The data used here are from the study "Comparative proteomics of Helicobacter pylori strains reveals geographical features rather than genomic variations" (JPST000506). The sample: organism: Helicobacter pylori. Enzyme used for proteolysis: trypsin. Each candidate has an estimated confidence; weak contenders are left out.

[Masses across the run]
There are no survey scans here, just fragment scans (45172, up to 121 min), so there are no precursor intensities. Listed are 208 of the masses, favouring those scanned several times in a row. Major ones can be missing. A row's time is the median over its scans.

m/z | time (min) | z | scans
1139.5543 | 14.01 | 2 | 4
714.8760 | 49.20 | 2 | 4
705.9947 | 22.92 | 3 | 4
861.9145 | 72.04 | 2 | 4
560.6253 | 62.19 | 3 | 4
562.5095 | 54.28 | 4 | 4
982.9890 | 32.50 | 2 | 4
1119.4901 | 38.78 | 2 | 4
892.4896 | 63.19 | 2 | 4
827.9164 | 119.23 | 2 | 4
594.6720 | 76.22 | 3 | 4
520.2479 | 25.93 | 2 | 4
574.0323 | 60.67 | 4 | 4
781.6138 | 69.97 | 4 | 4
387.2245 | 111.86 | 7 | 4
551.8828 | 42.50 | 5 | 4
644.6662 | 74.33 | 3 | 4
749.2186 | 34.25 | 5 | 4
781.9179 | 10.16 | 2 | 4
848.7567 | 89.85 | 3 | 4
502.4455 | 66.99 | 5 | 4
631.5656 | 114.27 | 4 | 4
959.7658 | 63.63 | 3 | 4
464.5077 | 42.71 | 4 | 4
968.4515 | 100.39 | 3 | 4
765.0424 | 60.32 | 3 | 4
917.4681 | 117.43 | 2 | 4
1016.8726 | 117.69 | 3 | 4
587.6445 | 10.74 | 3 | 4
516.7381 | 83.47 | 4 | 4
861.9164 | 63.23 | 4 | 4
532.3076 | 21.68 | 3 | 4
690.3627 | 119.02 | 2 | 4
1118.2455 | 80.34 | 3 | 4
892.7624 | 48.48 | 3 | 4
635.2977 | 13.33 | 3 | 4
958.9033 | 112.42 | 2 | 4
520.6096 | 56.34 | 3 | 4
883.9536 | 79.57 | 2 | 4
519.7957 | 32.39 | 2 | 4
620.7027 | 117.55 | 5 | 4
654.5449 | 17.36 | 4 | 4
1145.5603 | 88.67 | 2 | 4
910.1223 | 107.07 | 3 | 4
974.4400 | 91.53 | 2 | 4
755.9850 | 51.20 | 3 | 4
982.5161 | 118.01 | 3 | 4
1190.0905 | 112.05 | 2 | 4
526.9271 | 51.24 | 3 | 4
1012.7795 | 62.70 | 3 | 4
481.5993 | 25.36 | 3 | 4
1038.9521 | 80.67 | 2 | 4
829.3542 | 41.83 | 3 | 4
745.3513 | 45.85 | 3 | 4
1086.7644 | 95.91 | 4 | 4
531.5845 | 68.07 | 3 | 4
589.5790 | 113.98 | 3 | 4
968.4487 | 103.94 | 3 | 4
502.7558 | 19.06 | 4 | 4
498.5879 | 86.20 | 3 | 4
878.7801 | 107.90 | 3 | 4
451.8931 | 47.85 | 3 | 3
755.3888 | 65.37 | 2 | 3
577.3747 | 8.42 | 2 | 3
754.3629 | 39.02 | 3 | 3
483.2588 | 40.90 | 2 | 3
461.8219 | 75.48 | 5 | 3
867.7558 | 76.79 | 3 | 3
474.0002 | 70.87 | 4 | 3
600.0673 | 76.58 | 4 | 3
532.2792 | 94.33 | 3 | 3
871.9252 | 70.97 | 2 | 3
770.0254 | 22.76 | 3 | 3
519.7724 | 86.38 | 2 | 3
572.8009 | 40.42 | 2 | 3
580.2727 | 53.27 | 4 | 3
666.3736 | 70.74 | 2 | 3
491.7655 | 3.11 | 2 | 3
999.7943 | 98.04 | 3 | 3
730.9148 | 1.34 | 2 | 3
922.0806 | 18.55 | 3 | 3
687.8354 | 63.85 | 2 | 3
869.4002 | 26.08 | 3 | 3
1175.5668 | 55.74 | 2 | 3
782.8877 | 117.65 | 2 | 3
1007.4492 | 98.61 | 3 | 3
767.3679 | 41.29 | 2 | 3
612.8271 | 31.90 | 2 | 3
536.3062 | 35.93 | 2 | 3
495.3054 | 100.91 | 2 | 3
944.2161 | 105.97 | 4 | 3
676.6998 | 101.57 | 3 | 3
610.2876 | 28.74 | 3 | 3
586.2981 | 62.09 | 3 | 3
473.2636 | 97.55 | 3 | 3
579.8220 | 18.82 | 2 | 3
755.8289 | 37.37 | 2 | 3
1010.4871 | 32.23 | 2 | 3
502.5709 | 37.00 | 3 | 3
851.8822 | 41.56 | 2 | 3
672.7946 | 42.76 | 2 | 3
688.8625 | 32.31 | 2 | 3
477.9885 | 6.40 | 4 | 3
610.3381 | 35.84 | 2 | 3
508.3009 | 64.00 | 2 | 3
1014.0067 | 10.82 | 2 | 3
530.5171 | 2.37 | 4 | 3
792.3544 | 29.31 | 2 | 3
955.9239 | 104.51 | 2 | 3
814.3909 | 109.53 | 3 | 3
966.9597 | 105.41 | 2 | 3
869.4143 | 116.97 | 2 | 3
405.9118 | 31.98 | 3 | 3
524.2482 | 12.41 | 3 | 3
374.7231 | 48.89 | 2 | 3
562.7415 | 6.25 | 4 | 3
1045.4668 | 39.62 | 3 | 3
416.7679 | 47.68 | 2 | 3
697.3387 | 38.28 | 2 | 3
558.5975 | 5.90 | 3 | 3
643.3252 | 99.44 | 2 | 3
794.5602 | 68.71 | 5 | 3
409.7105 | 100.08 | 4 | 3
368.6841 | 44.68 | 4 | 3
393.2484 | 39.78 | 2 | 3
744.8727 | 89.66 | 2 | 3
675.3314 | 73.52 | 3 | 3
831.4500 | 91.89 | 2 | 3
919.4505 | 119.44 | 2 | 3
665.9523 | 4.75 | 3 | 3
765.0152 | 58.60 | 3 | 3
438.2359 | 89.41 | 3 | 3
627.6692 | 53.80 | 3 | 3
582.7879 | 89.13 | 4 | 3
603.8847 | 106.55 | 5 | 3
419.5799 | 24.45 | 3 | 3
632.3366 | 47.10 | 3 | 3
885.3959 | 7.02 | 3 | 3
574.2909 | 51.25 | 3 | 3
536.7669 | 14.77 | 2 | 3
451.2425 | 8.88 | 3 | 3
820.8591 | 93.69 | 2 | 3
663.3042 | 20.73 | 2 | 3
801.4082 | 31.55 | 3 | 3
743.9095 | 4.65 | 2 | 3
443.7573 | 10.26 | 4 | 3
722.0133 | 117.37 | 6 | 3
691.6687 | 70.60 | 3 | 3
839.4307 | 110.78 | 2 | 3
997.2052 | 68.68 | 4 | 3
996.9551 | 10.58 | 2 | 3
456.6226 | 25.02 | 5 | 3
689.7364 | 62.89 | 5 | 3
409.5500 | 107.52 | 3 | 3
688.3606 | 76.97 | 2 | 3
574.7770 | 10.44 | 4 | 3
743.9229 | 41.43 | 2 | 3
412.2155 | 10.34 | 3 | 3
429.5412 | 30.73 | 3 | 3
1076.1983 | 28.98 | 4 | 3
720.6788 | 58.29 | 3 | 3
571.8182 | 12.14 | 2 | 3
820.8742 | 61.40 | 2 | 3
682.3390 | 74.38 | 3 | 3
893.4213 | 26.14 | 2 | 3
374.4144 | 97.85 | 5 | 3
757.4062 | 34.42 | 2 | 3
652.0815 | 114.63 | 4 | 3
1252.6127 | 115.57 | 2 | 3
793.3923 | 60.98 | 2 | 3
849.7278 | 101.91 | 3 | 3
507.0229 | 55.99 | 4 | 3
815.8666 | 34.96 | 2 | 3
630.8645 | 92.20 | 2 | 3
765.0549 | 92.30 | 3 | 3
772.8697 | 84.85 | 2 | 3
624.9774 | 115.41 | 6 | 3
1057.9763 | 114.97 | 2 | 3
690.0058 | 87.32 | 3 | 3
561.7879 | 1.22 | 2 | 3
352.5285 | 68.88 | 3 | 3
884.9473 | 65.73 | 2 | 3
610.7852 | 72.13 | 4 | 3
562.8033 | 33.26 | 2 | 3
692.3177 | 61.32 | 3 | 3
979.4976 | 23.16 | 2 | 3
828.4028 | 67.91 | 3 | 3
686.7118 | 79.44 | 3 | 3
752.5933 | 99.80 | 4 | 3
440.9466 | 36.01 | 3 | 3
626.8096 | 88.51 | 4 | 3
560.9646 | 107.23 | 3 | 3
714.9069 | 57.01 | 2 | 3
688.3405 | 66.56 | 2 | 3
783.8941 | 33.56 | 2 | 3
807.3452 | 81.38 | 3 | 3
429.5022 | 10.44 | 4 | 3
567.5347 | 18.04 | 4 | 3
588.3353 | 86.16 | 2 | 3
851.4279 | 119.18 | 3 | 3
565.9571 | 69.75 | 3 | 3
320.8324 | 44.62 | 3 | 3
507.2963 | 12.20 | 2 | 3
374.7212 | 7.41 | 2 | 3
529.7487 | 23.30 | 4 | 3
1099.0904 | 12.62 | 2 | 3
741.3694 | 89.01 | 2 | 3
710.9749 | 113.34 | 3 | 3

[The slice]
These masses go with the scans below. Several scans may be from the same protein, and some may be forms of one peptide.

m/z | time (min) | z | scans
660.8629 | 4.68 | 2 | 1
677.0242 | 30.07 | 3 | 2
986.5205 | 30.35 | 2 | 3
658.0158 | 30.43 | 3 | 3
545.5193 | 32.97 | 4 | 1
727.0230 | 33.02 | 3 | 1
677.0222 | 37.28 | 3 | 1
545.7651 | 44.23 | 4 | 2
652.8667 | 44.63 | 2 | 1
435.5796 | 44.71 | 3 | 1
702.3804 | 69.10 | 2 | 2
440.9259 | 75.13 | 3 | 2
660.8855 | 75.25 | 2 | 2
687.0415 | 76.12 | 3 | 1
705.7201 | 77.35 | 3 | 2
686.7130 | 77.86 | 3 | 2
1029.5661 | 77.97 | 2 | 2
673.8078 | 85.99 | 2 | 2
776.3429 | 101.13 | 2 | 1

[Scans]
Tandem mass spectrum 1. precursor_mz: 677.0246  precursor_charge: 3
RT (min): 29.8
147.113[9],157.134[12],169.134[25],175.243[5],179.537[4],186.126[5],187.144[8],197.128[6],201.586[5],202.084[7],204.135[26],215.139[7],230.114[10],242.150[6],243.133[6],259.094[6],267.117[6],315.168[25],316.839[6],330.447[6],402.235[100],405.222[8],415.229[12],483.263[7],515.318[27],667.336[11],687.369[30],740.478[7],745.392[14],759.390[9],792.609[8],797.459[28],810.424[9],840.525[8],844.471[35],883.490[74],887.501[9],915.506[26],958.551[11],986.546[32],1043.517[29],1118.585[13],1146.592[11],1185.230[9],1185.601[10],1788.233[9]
Call: not identified

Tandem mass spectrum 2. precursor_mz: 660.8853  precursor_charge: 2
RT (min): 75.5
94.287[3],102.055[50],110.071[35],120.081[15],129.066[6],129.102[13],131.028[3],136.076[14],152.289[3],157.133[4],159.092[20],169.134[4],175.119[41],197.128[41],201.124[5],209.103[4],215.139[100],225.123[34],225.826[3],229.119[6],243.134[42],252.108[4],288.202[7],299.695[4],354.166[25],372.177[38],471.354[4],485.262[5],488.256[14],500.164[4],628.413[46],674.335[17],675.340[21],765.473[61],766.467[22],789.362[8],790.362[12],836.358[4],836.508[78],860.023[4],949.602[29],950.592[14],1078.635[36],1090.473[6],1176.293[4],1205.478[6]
Call: EIEIAHNLILR (secure)
Protein: DNA primase small subunit domain protein (NCTC13094_00476, A0A377RL45)
Fragment ions: a2 at 215.139, y7 at 836.508, y6 at 765.473, a1 at 102.055, y5 at 628.413, b2 at 243.134, y1 at 175.119, b3 at 372.177, y9 at 1078.635, immonium H at 110.071, b2-18 at 225.123, b3-18 at 354.166, b6-18 at 675.340, y2 at 288.202, b4 at 485.262, AH internal at 209.103, HN internal at 252.108

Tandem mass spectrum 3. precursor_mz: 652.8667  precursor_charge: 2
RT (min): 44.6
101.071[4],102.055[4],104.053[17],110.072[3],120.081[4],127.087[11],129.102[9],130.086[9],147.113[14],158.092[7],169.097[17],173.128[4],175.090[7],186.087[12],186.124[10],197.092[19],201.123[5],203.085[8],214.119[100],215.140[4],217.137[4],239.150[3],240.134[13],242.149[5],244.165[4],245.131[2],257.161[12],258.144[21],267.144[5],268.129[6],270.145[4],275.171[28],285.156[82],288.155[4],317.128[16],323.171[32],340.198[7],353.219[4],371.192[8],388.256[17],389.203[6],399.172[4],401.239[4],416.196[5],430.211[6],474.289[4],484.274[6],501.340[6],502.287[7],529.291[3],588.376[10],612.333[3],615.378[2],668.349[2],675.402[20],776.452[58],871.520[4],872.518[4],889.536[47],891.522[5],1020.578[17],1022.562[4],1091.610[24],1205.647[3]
Call: VNAMLTSSLIQK (secure)
Protein: DNA primase small subunit domain protein (NCTC13094_00476, A0A377RL45)
Fragment ions: b2 at 214.119, b3 at 285.156, y7 at 776.452, y8 at 889.536, y2 at 275.171, y10 at 1091.610, y2-17 at 258.144, y6 at 675.402, b2-17 at 197.092, immonium M at 104.053, y3 at 388.256, y9 at 1020.578, NAM internal at 317.128, y1 at 147.113, a3 at 257.161, NA internal at 186.087, y5 at 588.376, a2 at 186.124, y1-18 at 129.102, y1-17 at 130.086, AM internal at 203.085, NA-28 internal at 158.092, AM-28 internal at 175.090, b3-17 at 268.129, y4 at 501.340, LTSS internal at 389.203, NAML internal at 430.211, b4 at 416.196, b3-18 at 267.144, SL internal at 201.123, IQ internal at 242.149, b4-17 at 399.172, LT internal at 215.140, SL-28 internal at 173.128, SSLI internal at 401.239, immonium Q at 101.071, y8-18 M+1 at 872.518, y8-18 at 871.520, SSL-18 internal at 270.145, SSL internal at 288.155, ML-28 internal at 217.137, y11 at 1205.647, ML internal at 245.131

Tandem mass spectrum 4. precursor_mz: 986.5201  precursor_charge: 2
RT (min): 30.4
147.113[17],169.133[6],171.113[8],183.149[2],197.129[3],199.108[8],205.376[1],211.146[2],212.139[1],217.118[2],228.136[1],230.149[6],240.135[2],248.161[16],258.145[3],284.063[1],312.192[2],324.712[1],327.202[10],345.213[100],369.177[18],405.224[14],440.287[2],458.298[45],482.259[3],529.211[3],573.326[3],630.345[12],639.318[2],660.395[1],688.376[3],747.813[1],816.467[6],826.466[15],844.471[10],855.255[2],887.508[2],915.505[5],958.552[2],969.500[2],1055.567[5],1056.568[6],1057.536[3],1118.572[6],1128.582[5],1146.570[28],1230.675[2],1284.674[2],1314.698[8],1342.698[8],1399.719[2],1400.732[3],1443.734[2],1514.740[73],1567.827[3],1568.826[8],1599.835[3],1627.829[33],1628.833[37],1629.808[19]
Call: FTRPSVGVAAC(cam)PVGDLPTK (secure)
Protein: Aliphatic amidase (amiE, Q9ZME1)
Fragment ions: y3 at 345.213, b15 at 1514.740, y4 at 458.298, b16 M+1 at 1628.833, b16 at 1627.829, b11 at 1146.570, PVGD internal at 369.177, y1 at 147.113, y2 at 248.161, y8 at 826.466, b3 at 405.224, y6 at 630.345, y3-18 at 327.202, b8 at 844.471, VA internal at 171.113, b13 at 1342.698, PT internal at 199.108, a13 at 1314.698, PV-28 internal at 169.133, a11 at 1118.572, y2-18 at 230.149, b9 at 915.505, y11 at 1128.582, PV internal at 197.129, a16 at 1599.835, PVGDL internal at 482.259, y16 at 1567.827, y10 at 1057.536, b6 at 688.376, b14 M+1 at 1400.732, y5 at 573.326, y13 at 1284.674, y4-18 at 440.287, b14 at 1399.719, LP-28 internal at 183.149, a9 at 887.508, LPT internal at 312.192, LP internal at 211.146, GVA internal at 228.136

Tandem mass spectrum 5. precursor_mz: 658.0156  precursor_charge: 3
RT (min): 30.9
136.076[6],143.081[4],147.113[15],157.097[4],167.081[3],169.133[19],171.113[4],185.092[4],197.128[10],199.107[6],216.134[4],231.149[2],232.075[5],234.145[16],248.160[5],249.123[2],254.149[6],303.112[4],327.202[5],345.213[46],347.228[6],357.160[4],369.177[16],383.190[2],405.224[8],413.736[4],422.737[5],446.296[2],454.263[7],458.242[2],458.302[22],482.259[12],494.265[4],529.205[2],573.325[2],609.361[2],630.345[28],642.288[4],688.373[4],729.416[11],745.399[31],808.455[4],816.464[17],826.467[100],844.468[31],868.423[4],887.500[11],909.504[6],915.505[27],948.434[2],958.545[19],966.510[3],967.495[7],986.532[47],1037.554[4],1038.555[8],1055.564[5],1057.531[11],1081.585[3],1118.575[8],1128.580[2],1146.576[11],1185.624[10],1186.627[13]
Same neutral mass as scan 4, at another charge. The peaks in common include that scan's y2, y3, y4, y5, y6, y8, y10 and y11.
Call: FTRPSVGVAAC(cam)PVGDLPTK (secure)
Protein: Aliphatic amidase (amiE, Q9ZME1)
Fragment ions: y8 at 826.467, b10 at 986.532, y3 at 345.213, b8 at 844.468, b7 at 745.399, y6 at 630.345, b9 at 915.505, y4 at 458.302, a10 at 958.545, PV-28 internal at 169.133, PVGD internal at 369.177, y1 at 147.113, PVGDL internal at 482.259, b11 at 1146.576, y7 at 729.416, y10 at 1057.531, PV internal at 197.128, b3 at 405.224, a11 at 1118.575, PT internal at 199.107, PVG internal at 254.149, y3-18 at 327.202, b8^2 at 422.737, AC(cam) internal at 232.075, y2 at 248.160, y8-18 at 808.455, VG internal at 157.097, AA internal at 143.081, y8^2 at 413.736, PS internal at 185.092, VA internal at 171.113, AAC(cam) internal at 303.112, C(cam)PV internal at 357.160, b6 at 688.373, PS-18 internal at 167.081, y5 at 573.325, b2 at 249.123, GDLP internal at 383.190, y11 at 1128.580
Further peaks fit a co-eluting peptide: KFEGEIYVLSK [z=2] - y2 at 234.145, y3 at 347.228, y4 at 446.296, y5 at 609.361, y9 at 1037.554

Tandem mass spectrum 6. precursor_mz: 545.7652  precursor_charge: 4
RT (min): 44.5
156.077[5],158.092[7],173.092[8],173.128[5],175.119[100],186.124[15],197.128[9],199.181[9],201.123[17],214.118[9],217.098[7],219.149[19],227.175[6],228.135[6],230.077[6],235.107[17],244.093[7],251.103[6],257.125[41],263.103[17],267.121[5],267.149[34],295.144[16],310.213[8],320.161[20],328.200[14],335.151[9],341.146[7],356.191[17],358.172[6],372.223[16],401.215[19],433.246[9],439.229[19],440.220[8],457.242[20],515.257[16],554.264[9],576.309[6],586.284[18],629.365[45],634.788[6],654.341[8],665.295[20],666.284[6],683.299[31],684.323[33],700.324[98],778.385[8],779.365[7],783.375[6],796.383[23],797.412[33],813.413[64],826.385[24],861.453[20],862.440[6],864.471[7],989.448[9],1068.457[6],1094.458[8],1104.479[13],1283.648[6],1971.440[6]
Call: NDKVENIVFDYN(deam)GRNPER (favoured); alternatively NDKVENIVFDYNGRN(deam)PER (outside chance)
Protein: DNA primase small subunit domain protein (NCTC13094_00476, A0A377RL45)
Fragment ions under the best match: y1 at 175.119, b6 at 700.324, b7 at 813.413, y11^2 at 684.323, b6-17 at 683.299, y7-17 at 826.385, b7-17 at 796.383, b4 at 457.242, y3 at 401.215, b4-18 at 439.229, b5 at 586.284, FD-28 internal at 235.107, FD internal at 263.103, y4 at 515.257, y9-17 at 1104.479, y8-17 at 989.448, EN internal at 244.093, y1-17 at 158.092, b3-17 at 341.146, b2 at 230.077, b3 at 358.172, y10^2 at 634.788, NI internal at 228.135

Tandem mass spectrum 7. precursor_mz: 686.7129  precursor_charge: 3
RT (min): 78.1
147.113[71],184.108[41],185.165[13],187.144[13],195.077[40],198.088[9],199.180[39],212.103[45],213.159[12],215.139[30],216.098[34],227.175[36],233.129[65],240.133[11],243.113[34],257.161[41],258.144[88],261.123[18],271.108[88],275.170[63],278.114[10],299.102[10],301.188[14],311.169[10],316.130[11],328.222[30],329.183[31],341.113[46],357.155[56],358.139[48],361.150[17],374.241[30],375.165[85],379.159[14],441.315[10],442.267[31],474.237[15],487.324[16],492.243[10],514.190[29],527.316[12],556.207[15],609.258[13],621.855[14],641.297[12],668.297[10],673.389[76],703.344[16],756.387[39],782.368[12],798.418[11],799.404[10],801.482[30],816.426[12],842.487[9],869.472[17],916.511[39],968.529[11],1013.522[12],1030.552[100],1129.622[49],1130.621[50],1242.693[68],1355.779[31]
Call: NPYNTLILVNDKGEIVQK (secure)
Protein: Aliphatic amidase (amiE, Q9ZME1)
Fragment ions: y9 at 1030.552, y2-17 at 258.144, b3 at 375.165, y6 at 673.389, y1 at 147.113, PY-28 internal at 233.129, y2 at 275.170, b3-18 at 357.155, y10 M+1 at 1130.621, y10 at 1129.622, b3-17 at 358.139, b2 at 212.103, a2 at 184.108, y2-18 at 257.161, b2-17 at 195.077, y8 at 916.511, LI-28 internal at 199.180, LI internal at 227.175, NT internal at 216.098, NTL internal at 329.183, y12 at 1355.779, NTLI internal at 442.267, TLI internal at 328.222, y3 at 374.241, TL internal at 215.139, y7 at 801.482, PY internal at 261.123, YNT-18 internal at 361.150, y4 at 487.324, b6 at 703.344, YNT internal at 379.159, y11^2 at 621.855, LV-28 internal at 185.165, TL-28 internal at 187.144, LV internal at 213.159, y9-17 at 1013.522, b7 at 816.426, b7-18 at 798.418, NTL-18 internal at 311.169, YNTL internal at 492.243, b7-17 at 799.404, YN internal at 278.114, y15^2 at 842.487, NT-18 internal at 198.088

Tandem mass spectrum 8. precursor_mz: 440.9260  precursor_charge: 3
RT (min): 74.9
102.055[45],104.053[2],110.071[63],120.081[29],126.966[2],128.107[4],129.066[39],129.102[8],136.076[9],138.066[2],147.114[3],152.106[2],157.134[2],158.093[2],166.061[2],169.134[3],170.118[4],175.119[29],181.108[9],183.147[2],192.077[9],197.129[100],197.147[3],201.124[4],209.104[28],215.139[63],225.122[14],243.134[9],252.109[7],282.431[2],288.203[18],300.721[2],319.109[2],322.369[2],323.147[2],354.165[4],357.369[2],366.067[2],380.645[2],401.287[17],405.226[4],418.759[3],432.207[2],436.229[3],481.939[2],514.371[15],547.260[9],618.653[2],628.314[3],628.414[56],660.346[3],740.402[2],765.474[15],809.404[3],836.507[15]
The same neutral mass as scan 2, in a different charge state. Recurring here: that scan's b2, y1, y2, y5, y6 and y7.
Call: EIEIAHNLILR (secure)
Protein: DNA primase small subunit domain protein (NCTC13094_00476, A0A377RL45)
Fragment ions: a2 at 215.139, immonium H at 110.071, y5 at 628.414, a1 at 102.055, y1 at 175.119, AH internal at 209.104, y2 at 288.203, y3 at 401.287, y7 at 836.507, y4 at 514.371, y6 at 765.474, b2-18 at 225.122, AH-28 internal at 181.108, b2 at 243.134, HN internal at 252.109, b3-18 at 354.165, y7^2 at 418.759, IAHN internal at 436.229, AHN internal at 323.147, y1-17 at 158.093

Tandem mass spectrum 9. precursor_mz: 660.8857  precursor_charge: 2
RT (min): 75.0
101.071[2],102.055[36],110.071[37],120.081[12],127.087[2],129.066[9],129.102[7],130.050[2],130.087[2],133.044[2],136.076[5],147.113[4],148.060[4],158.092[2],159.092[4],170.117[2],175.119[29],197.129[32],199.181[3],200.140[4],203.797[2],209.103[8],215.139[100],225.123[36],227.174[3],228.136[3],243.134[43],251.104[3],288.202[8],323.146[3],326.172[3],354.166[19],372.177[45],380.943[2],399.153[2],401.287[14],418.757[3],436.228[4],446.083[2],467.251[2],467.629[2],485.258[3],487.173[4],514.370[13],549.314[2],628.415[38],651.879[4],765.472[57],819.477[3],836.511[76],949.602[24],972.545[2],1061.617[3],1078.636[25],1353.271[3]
Same neutral mass as scan 8, at another charge and at about the same time. Shared peaks include scan 8's y1, y2, y3, y4, y5, y6, y7 and y7^2.
Call: EIEIAHNLILR (secure)
Protein: DNA primase small subunit domain protein (NCTC13094_00476, A0A377RL45)
Fragment ions: a2 at 215.139, y7 at 836.511, y6 at 765.472, b3 at 372.177, b2 at 243.134, y5 at 628.415, immonium H at 110.071, a1 at 102.055, b2-18 at 225.123, y1 at 175.119, y9 at 1078.636, y8 at 949.602, b3-18 at 354.166, y3 at 401.287, y4 at 514.370, AH internal at 209.103, y2 at 288.202, parent-18^2 at 651.879, IAHN internal at 436.228, NL-28 internal at 200.140, y7-17 at 819.477, y9-17 at 1061.617, AHN internal at 323.146, LI-28 internal at 199.181, b4 at 485.258, LI internal at 227.174, y7^2 at 418.757, NL internal at 228.136, y1-17 at 158.092, b4-18 at 467.251

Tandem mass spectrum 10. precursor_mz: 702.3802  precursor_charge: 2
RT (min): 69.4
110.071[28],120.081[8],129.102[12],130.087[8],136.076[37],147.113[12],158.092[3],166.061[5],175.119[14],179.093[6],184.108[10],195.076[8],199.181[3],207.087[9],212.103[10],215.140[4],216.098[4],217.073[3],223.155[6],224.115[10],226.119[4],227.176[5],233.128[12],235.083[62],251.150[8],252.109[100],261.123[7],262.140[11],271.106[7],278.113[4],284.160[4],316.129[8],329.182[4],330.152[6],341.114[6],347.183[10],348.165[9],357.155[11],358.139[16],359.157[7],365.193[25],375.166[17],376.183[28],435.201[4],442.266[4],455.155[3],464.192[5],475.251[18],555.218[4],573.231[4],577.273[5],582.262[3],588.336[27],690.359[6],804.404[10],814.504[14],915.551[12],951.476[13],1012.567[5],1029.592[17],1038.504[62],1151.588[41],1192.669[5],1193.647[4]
Compared with scan 7, the neutral mass is about 654.37 Da lighter. Shared peaks include scan 7's b2, b3 and y1. Moved by the same mass: that scan's y8 to 262.140 (y2 here), y9 to 376.183 (y3 here), y10 to 475.251 (y4 here).
Call: NPYNTLILVNDK (secure)
Protein: Aliphatic amidase (amiE, Q9ZME1)
Fragment ions: immonium Y at 136.076, y3 at 376.183, y5 at 588.336, y4 at 475.251, y9 at 1029.592, b3 at 375.166, b3-17 at 358.139, y7 at 814.504, y1 at 147.113, y1-18 at 129.102, y8 at 915.551, y2 at 262.140, b3-18 at 357.155, b2 at 212.103, a2 at 184.108, y1-17 at 130.087, b2-17 at 195.076, y3-17 at 359.157, y9-17 at 1012.567, NTL internal at 329.182, NTLI internal at 442.266, b5-17 at 573.231

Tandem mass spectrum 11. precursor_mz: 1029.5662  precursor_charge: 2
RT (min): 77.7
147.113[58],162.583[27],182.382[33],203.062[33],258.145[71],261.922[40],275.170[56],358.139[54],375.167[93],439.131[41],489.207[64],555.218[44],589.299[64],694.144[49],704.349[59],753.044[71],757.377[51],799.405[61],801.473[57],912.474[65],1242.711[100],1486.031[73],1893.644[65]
Same neutral mass as scan 7, in a different charge state and at about the same time. Recurring here: that scan's b3, y1, y2 and y7.
Call: NPYNTLILVNDKGEIVQK (probable)
Protein: Aliphatic amidase (amiE, Q9ZME1)
Fragment ions: y11 at 1242.711, b3 at 375.167, y2-17 at 258.145, b8-17 at 912.474, b4 at 489.207, PYNTL internal at 589.299, b7-17 at 799.405, y1 at 147.113, y7 at 801.473, y2 at 275.170, b3-17 at 358.139

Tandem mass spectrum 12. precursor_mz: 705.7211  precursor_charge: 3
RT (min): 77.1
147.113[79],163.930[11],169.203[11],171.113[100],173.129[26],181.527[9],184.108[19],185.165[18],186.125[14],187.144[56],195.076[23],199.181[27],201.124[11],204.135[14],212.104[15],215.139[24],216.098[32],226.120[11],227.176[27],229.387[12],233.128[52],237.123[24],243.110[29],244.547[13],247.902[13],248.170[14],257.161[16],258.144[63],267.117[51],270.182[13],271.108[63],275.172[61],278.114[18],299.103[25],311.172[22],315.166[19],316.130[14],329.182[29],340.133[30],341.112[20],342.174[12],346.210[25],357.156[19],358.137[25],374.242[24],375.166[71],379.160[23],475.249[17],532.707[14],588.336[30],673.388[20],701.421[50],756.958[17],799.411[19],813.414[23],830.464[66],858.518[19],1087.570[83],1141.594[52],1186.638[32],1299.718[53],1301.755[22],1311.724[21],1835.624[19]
Compared with scan 11, the neutral mass is about 57.02 Da heavier. The peaks in common include scan 11's b3, y1 and y2. Shifted by that mass: scan 11's y11 to 1299.718.
Call: NPYNTLILVNDK(cam)GEIVQK (uncertain); alternatively NPYNTLILVNDKGE(cam)IVQK (outside chance); alternatively NPYNTLILVND(cam)KGEIVQK (outside chance)
Protein: Aliphatic amidase (amiE, Q9ZME1), if the peptide is right
Fragment ions under the best match: y9 at 1087.570, y1 at 147.113, b3 at 375.166, y2-17 at 258.144, y2 at 275.172, y11 at 1299.718, y10 at 1186.638, NTL internal at 329.182, b3-17 at 358.137, y3 at 374.242, YNT internal at 379.160, b2-17 at 195.076, NTL-18 internal at 311.172, y6 at 673.388, b7-17 at 799.411, a2 at 184.108, b3-18 at 357.156, y7 at 858.518, y2-18 at 257.161, b2 at 212.104

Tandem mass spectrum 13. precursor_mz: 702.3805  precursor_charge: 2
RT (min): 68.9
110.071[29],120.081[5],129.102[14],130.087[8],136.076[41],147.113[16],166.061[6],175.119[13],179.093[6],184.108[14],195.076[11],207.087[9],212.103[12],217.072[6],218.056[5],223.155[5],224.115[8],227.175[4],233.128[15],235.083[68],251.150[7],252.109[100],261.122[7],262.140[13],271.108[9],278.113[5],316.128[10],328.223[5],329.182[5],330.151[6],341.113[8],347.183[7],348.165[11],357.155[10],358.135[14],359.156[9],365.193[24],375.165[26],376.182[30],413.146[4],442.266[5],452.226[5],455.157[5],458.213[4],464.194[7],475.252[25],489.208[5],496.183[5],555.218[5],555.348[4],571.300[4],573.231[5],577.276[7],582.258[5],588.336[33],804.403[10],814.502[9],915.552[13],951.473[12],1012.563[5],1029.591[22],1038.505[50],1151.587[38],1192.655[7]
Same precursor as scan 10. Recurring here: that scan's y1, y2, y3, y4, y5, y7, y8 and y9.
Call: NPYNTLILVNDK (secure)
Protein: Aliphatic amidase (amiE, Q9ZME1)
Fragment ions: immonium Y at 136.076, y5 at 588.336, y3 at 376.182, b3 at 375.165, y4 at 475.252, y9 at 1029.591, y1 at 147.113, a2 at 184.108, y1-18 at 129.102, b3-17 at 358.135, y2 at 262.140, y8 at 915.552, b2 at 212.103, b2-17 at 195.076, b3-18 at 357.155, y7 at 814.502, y3-17 at 359.156, y1-17 at 130.087, y10 at 1192.655, NTLI internal at 442.266, y9-17 at 1012.563, NTL internal at 329.182, b4 at 489.208, b5-17 at 573.231, TLI internal at 328.223

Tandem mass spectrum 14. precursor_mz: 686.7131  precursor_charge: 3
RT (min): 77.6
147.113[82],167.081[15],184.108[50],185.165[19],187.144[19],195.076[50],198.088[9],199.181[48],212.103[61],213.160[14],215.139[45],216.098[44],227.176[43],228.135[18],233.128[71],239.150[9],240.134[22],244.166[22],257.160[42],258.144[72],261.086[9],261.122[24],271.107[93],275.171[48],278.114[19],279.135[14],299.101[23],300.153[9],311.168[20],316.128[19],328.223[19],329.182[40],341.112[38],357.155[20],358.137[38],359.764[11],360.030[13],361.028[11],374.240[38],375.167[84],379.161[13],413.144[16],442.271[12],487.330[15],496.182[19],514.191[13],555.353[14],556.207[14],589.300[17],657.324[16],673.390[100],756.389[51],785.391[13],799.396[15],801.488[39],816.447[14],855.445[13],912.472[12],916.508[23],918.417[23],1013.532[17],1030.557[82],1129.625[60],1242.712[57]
Same neutral mass as scan 11, in a different charge state and at about the same time. Recurring here: that scan's b3, y1, y2, y7 and y11.
Call: NPYNTLILVNDKGEIVQK (secure)
Protein: Aliphatic amidase (amiE, Q9ZME1)
Fragment ions: y6 at 673.390, b3 at 375.167, y1 at 147.113, y9 at 1030.557, y2-17 at 258.144, PY-28 internal at 233.128, b2 at 212.103, y10 at 1129.625, y11 at 1242.712, a2 at 184.108, b2-17 at 195.076, LI-28 internal at 199.181, y2 at 275.171, TL internal at 215.139, NT internal at 216.098, LI internal at 227.176, y2-18 at 257.160, NTL internal at 329.182, y7 at 801.488, b3-17 at 358.137, y3 at 374.240, PY internal at 261.122, y8 at 916.508, y4^2 at 244.166, b3-18 at 357.155, YN internal at 278.114, TL-28 internal at 187.144, TLI internal at 328.223, LV-28 internal at 185.165, VQ internal at 228.135, y9-17 at 1013.532, PYNTL internal at 589.300, b7-17 at 799.396, y4 at 487.330, LV internal at 213.160, YNT internal at 379.161, b8-17 at 912.472, NTLI internal at 442.271, GEI internal at 300.153, NT-18 internal at 198.088

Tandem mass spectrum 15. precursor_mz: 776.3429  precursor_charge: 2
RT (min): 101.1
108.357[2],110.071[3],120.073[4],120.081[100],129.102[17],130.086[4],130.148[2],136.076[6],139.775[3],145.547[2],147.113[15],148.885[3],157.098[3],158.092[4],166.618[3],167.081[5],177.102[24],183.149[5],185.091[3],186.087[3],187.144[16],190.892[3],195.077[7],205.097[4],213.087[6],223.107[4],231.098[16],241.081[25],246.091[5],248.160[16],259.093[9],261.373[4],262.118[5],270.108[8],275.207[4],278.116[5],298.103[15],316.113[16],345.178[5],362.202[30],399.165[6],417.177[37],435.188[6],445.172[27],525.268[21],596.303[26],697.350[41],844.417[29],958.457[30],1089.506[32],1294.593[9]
Call: EEGFMNFTAYNTK (secure)
Protein: DNA primase small subunit domain protein (NCTC13094_00476, A0A377RL45)
Fragment ions: immonium F at 120.081, y6 at 697.350, y9 at 1089.506, y3 at 362.202, y8 at 958.457, y7 at 844.417, b4-18 at 445.172, y5 at 596.303, b2-18 at 241.081, GF-28 internal at 177.102, y4 at 525.268, y1-18 at 129.102, y2 at 248.160, b3 at 316.113, a2 at 231.098, y1 at 147.113, b3-18 at 298.103, b2 at 259.093, immonium Y at 136.076, y3-17 at 345.178, MN internal at 246.091, NF internal at 262.118, y1-17 at 130.086, GF internal at 205.097

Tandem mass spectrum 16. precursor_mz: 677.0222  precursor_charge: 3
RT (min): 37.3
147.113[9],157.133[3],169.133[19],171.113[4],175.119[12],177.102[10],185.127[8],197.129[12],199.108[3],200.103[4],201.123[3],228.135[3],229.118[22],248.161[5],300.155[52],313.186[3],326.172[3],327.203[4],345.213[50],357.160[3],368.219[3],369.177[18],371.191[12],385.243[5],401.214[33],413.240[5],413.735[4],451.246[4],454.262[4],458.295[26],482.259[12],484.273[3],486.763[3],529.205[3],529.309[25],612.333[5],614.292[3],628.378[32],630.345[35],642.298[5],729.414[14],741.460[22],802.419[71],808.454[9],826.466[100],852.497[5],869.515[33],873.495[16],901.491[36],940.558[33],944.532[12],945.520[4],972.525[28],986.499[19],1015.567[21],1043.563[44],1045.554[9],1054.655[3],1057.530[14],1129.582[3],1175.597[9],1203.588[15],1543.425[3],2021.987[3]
Against scan 4, the neutral mass is about 57.02 Da heavier. Recurring here: scan 4's y1, y2, y3, y4, y6, y8 and y10. Moved by the same mass: scan 4's b8 to 901.491, b9 to 972.525, b11 to 1203.588.
Call: (cam)-FTRPSVGVAAC(cam)PVGDLPTK (uncertain)
Protein: Aliphatic amidase (amiE, Q9ZME1), if the peptide is right
Fragment ions: y8 at 826.466, b7 at 802.419, y3 at 345.213, b10 at 1043.563, b8 at 901.491, y6 at 630.345, b9 at 972.525, y4 at 458.295, DL internal at 229.118, a10 at 1015.567, PV-28 internal at 169.133, y9 at 986.499, PVGD internal at 369.177, a8 at 873.495, b11 at 1203.588, y7 at 729.414, y10 at 1057.530, PVGDL internal at 482.259, a9 at 944.532, PV internal at 197.129, a1 at 177.102, a11 at 1175.597, y1 at 147.113, y8-18 at 808.454, y2 at 248.161, y6-18 at 612.333, y8^2 at 413.735, y3-18 at 327.203, b8^2 at 451.246, VA internal at 171.113, PT internal at 199.108, DLP internal at 326.172, b9^2 at 486.763, GVA internal at 228.135, DL-28 internal at 201.123, C(cam)PV internal at 357.160

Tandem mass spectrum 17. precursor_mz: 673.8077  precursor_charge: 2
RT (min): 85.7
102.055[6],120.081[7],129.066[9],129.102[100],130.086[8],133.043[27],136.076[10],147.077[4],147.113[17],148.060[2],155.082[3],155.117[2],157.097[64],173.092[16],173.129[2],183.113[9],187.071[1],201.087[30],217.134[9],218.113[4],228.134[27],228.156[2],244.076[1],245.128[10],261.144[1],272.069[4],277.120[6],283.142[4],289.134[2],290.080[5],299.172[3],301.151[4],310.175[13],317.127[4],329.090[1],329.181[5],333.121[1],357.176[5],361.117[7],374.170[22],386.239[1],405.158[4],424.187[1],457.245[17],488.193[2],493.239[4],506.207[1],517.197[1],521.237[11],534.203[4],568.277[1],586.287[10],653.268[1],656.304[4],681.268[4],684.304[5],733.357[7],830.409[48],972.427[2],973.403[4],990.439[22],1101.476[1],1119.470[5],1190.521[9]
Call: GVAEC(cam)PFEFYK (secure)
Protein: Aliphatic amidase (amiE, Q9ZME1)
Fragment ions: a2 at 129.102, b2 at 157.097, y6 at 830.409, AE internal at 201.087, immonium C(cam) at 133.043, b3 at 228.134, PFE internal at 374.170, y7 at 990.439, y3 at 457.245, y1 at 147.113, AE-28 internal at 173.092, y2 at 310.175, PFEF internal at 521.237, y4 at 586.287, immonium Y at 136.076, PF internal at 245.128, y9 at 1190.521, PF-28 internal at 217.134, y1-17 at 130.086, y5 at 733.357, immonium F at 120.081, AEC(cam) internal at 361.117, FE internal at 277.120, immonium E at 102.055, a4 at 329.181, EC(cam) internal at 290.080, b4 at 357.176, PFEFY internal at 684.304, C(cam)PF internal at 405.158, EC(cam)PF internal at 534.203, y7-17 at 973.403, EC(cam)-18 internal at 272.069, y7-18 at 972.427, FEF internal at 424.187, y4-18 at 568.277, y8-18 at 1101.476

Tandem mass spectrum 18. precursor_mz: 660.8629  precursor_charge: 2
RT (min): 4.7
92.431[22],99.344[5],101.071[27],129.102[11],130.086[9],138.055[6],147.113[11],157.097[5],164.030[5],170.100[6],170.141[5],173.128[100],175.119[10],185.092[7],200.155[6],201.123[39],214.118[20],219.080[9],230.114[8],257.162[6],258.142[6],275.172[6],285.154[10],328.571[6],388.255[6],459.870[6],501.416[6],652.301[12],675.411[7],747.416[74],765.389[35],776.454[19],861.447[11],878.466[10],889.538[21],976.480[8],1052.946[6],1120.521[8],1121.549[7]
Compared with scan 3, this peptide measures about 15.99 Da heavier. Recurring here: scan 3's b2, b3, y1, y2, y3, y6, y7 and y8.
Call: VNAM(ox)LTSSLIQK (secure)
Protein: DNA primase small subunit domain protein (NCTC13094_00476, A0A377RL45)
Fragment ions: immonium Q at 101.071, y8 at 889.538, b2 at 214.118, y7 at 776.454, y1 at 147.113, y1-18 at 129.102, b3 at 285.154, y1-17 at 130.086, y6 at 675.411, y2-17 at 258.142, y3 at 388.255, a3 at 257.162, y2 at 275.172

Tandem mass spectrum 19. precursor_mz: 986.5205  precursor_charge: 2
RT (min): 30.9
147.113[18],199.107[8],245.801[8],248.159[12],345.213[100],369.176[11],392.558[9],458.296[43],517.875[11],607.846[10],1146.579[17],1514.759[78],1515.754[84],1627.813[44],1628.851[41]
Same precursor as scan 4. Shared peaks include scan 4's b11, b15, b16, y1, y2, y3 and y4.
Call: FTRPSVGVAAC(cam)PVGDLPTK (probable)
Protein: Aliphatic amidase (amiE, Q9ZME1)
Fragment ions: y3 at 345.213, b15 M+1 at 1515.754, b15 at 1514.759, b16 at 1627.813, y4 at 458.296, y1 at 147.113, b11 at 1146.579, y2 at 248.159, PVGD internal at 369.176, PT internal at 199.107

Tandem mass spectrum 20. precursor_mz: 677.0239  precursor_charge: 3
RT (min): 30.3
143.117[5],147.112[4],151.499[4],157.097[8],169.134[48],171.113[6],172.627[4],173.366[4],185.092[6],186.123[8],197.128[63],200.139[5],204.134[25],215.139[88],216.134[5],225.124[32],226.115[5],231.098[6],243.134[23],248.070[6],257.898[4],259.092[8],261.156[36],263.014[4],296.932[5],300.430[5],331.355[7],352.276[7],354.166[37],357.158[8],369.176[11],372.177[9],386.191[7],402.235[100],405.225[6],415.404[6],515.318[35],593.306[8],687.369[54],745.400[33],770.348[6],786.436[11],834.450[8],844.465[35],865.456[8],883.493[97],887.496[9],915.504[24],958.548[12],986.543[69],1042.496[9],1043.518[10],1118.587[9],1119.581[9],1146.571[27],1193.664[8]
Call: no reliable match

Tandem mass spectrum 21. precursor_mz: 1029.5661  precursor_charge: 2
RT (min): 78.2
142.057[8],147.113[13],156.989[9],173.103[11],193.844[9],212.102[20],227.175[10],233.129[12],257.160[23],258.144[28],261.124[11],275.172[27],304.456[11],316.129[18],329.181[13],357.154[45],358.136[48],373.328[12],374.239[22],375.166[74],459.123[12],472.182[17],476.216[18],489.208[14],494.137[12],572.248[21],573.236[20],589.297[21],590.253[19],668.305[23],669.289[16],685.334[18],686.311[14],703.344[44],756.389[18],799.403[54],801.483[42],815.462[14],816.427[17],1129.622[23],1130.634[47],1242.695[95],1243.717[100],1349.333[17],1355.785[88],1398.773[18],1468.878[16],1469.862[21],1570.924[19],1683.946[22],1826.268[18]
Same neutral mass as scan 14, in a different charge state. Shared peaks include that scan's b2, b3, y1, y2, y3, y7, y10 and y11.
Call: NPYNTLILVNDKGEIVQK (secure)
Protein: Aliphatic amidase (amiE, Q9ZME1)
Fragment ions: y11 at 1242.695, y12 at 1355.785, b3 at 375.166, b7-17 at 799.403, b3-17 at 358.136, b3-18 at 357.154, b6 at 703.344, y7 at 801.483, y2-17 at 258.144, y2 at 275.172, y10 at 1129.622, y2-18 at 257.160, y15 at 1683.946, y3 at 374.239, PYNTL internal at 589.297, b5-18 at 572.248, b5-17 at 573.236, b2 at 212.102, b5 at 590.253, b6-18 at 685.334, PYNT internal at 476.216, b4-17 at 472.182, b7 at 816.427, y13 at 1468.878, b6-17 at 686.311, b4 at 489.208, NTL internal at 329.181, y1 at 147.113, PY-28 internal at 233.129, PY internal at 261.124, LI internal at 227.175

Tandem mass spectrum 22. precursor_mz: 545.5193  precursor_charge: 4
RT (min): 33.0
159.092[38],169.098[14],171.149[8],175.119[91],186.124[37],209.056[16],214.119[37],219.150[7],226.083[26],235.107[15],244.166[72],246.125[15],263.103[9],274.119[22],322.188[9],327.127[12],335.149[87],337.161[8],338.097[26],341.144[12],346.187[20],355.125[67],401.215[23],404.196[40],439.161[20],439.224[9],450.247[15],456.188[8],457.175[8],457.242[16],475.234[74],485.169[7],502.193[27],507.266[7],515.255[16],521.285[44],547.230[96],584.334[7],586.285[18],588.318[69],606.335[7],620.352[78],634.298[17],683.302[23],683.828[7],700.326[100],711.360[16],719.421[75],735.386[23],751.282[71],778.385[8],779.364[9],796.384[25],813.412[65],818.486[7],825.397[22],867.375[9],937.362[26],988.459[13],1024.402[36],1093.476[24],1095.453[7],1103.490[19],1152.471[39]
Call: NDKVENIVFDYNGRNPER (probable)
Protein: DNA primase small subunit domain protein (NCTC13094_00476, A0A377RL45)
Fragment ions: b6 at 700.326, y1 at 175.119, b7 at 813.412, b7-17 at 796.384, b6-17 at 683.302, y3 at 401.215, y7-17 at 825.397, y9-17 at 1103.490, b5 at 586.285, y10^2 at 634.298, y4 at 515.255, y6-17 at 711.360, b4 at 457.242, y8-17 at 988.459, b3-17 at 341.144, b4-18 at 439.224, y11^2 at 683.828

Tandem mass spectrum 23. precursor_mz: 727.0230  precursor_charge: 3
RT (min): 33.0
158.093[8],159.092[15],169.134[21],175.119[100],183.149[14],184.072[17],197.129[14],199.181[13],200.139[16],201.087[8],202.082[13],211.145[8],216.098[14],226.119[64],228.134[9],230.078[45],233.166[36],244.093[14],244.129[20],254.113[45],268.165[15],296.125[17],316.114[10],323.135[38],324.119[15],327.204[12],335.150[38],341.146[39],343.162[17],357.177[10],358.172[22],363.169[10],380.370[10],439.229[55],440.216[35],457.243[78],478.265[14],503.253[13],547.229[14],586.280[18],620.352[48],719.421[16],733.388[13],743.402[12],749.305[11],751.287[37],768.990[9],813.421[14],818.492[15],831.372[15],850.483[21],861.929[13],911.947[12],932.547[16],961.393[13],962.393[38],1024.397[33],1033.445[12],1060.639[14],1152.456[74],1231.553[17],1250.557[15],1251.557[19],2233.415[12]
Same neutral mass as scan 22, at another charge and at about the same time. Recurring here: that scan's b4, b5, b7 and y1.
Call: NDKVENIVFDYNGRNPER (probable)
Protein: DNA primase small subunit domain protein (NCTC13094_00476, A0A377RL45)
Fragment ions: y1 at 175.119, b4 at 457.243, b4-18 at 439.229, b2 at 230.078, b3-17 at 341.146, b4-17 at 440.216, b3 at 358.172, y10-17 M+1 at 1251.557, b5 at 586.280, VEN internal at 343.162, y10-17 at 1250.557, b7 at 813.421, a2 at 202.082, y8^2 at 503.253, y14^2 at 861.929, NIV internal at 327.204, ENI internal at 357.177, y1-17 at 158.093

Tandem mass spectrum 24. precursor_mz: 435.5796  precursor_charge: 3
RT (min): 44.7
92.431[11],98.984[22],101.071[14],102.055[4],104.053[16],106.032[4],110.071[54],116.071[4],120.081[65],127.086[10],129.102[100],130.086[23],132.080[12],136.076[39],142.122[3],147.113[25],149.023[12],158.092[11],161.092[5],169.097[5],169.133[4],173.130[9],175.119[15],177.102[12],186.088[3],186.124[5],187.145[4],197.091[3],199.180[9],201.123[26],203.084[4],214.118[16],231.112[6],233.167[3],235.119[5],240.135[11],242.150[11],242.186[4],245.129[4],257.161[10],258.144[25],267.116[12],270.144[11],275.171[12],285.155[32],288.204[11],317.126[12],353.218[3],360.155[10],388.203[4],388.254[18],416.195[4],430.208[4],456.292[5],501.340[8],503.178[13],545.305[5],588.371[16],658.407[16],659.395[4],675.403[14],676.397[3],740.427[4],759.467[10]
The same neutral mass as scan 3, in a different charge state and at about the same time. Shared peaks include that scan's b3, b4, y1, y2, y3, y4, y5 and y6.
Call: VNAMLTSSLIQK (secure)
Protein: DNA primase small subunit domain protein (NCTC13094_00476, A0A377RL45)
Fragment ions: y1-18 at 129.102, b3 at 285.155, y1 at 147.113, y2-17 at 258.144, y1-17 at 130.086, y3 at 388.254, y5 at 588.371, b2 at 214.118, immonium M at 104.053, immonium Q at 101.071, y6 at 675.403, y2 at 275.171, NAM internal at 317.126, a3 at 257.161, y4 at 501.340, a2 at 186.124, a4 at 388.203, b4 at 416.195, NAML internal at 430.208, b2-17 at 197.091

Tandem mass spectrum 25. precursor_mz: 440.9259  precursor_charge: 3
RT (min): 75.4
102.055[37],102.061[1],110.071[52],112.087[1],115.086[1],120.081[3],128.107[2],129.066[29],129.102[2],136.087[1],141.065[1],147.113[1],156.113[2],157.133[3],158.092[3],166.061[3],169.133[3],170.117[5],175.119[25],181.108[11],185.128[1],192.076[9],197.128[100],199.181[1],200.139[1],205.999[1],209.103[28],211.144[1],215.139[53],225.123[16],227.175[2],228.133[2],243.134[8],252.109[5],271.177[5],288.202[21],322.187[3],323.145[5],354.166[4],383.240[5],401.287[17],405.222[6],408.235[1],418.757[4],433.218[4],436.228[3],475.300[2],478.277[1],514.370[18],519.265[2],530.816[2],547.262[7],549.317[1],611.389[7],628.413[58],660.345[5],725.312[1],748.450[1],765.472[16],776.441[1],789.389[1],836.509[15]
The same neutral mass as scan 2, at another charge and at about the same time. Shared peaks include scan 2's b2, y1, y2, y5, y6 and y7.
Call: EIEIAHNLILR (secure)
Protein: DNA primase small subunit domain protein (NCTC13094_00476, A0A377RL45)
Fragment ions: y5 at 628.413, a2 at 215.139, immonium H at 110.071, a1 at 102.055, AH internal at 209.103, y1 at 175.119, y2 at 288.202, y4 at 514.370, y3 at 401.287, y6 at 765.472, b2-18 at 225.123, y7 at 836.509, AH-28 internal at 181.108, b2 at 243.134, y5-17 at 611.389, y6^2 at 383.240, AHN internal at 323.145, HN internal at 252.109, y2-17 at 271.177, b3-18 at 354.166, y7^2 at 418.757, IA-28 internal at 157.133, IAH internal at 322.187, IAHN internal at 436.228, y1-17 at 158.092, NL internal at 228.133, y8^2 at 475.300, y9-18^2 at 530.816, LI internal at 227.175, b7-18 at 789.389, LI-28 internal at 199.181, y6-17 at 748.450, IA internal at 185.128, immonium R-17 at 112.087, NL-28 internal at 200.139, HNLI internal at 478.277

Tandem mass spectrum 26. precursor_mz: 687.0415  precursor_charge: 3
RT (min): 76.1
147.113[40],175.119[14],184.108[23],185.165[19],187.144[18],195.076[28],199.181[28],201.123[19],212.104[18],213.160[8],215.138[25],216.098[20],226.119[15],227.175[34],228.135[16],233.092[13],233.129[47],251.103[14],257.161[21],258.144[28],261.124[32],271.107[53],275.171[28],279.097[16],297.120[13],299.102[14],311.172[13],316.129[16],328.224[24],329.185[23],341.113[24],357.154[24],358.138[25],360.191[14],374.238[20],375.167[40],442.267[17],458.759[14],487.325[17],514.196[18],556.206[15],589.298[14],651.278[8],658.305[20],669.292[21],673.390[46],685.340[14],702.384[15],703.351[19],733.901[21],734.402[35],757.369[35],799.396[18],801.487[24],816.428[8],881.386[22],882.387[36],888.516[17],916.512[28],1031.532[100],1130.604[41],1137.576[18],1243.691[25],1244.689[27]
Compared with scan 11, the neutral mass is about 0.98 Da heavier. Recurring here: that scan's b3, y1, y2 and y7. Moved by the same mass: that scan's y11 to 1243.691.
Call: NPYNTLILVN(deam)DKGEIVQK (secure)
Protein: Aliphatic amidase (amiE, Q9ZME1)
Fragment ions: y9 at 1031.532, PY-28 internal at 233.129, y6 at 673.390, y10 at 1130.604, b3 at 375.167, y1 at 147.113, LI internal at 227.175, PY internal at 261.124, y8 at 916.512, b2-17 at 195.076, y2-17 at 258.144, LI-28 internal at 199.181, y2 at 275.171, y11 M+1 at 1244.689, b3-17 at 358.138, y11 at 1243.691, TL internal at 215.138, y7 at 801.487, b3-18 at 357.154, TLI internal at 328.224, NTL internal at 329.185, a2 at 184.108, y2-18 at 257.161, y3 at 374.238, NT internal at 216.098, LV-28 internal at 185.165, b2 at 212.104, b7-17 at 799.396, TL-28 internal at 187.144, NTLI internal at 442.267, y4 at 487.325, VQ internal at 228.135, PYNTLI internal at 702.384, y8^2 at 458.759, PYNTL internal at 589.298, NTL-18 internal at 311.172, LV internal at 213.160, b7 at 816.428

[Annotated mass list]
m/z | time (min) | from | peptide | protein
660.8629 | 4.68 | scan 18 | VNAM(ox)LTSSLIQK | DNA primase small subunit domain protein (A0A377RL45)
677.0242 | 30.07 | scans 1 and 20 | no label | -
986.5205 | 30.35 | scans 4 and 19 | FTRPSVGVAAC(cam)PVGDLPTK | amiE
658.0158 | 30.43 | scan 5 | FTRPSVGVAAC(cam)PVGDLPTK | amiE
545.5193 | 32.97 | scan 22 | NDKVENIVFDYNGRNPER | DNA primase small subunit domain protein (A0A377RL45)
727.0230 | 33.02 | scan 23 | NDKVENIVFDYNGRNPER | DNA primase small subunit domain protein (A0A377RL45)
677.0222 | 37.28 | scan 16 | (cam)-FTRPSVGVAAC(cam)PVGDLPTK (uncertain) | amiE, if the peptide is right
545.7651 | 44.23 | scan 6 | NDKVENIVFDYN(deam)GRNPER (site uncertain) | DNA primase small subunit domain protein (A0A377RL45)
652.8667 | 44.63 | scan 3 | VNAMLTSSLIQK | DNA primase small subunit domain protein (A0A377RL45)
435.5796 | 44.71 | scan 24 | VNAMLTSSLIQK | DNA primase small subunit domain protein (A0A377RL45)
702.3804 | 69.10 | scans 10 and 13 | NPYNTLILVNDK | amiE
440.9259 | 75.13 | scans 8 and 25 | EIEIAHNLILR | DNA primase small subunit domain protein (A0A377RL45)
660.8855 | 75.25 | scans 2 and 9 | EIEIAHNLILR | DNA primase small subunit domain protein (A0A377RL45)
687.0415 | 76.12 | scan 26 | NPYNTLILVN(deam)DKGEIVQK | amiE
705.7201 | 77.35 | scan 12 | NPYNTLILVNDK(cam)GEIVQK (uncertain) | amiE, if the peptide is right
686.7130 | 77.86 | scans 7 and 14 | NPYNTLILVNDKGEIVQK | amiE
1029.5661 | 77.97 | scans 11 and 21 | NPYNTLILVNDKGEIVQK | amiE
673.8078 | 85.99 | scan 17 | GVAEC(cam)PFEFYK | amiE
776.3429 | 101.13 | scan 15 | EEGFMNFTAYNTK | DNA primase small subunit domain protein (A0A377RL45)

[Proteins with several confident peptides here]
- Scans 2, 3, 6, 8, 9, 15, 18, 22, 23, 24 and 25: 4 peptides of DNA primase small subunit domain protein (NCTC13094_00476, A0A377RL45). These scans cover residues 41-52, 57-85 and 96-108 of its 180 residues.
- Scans 4, 5, 7, 10, 11, 13, 14, 17, 19, 21 and 26: 4 peptides of Aliphatic amidase (amiE, Q9ZME1). These scans cover residues 113-130, 295-305 and 321-339 of its 339 residues. Scans 12 and 16 may belong here too.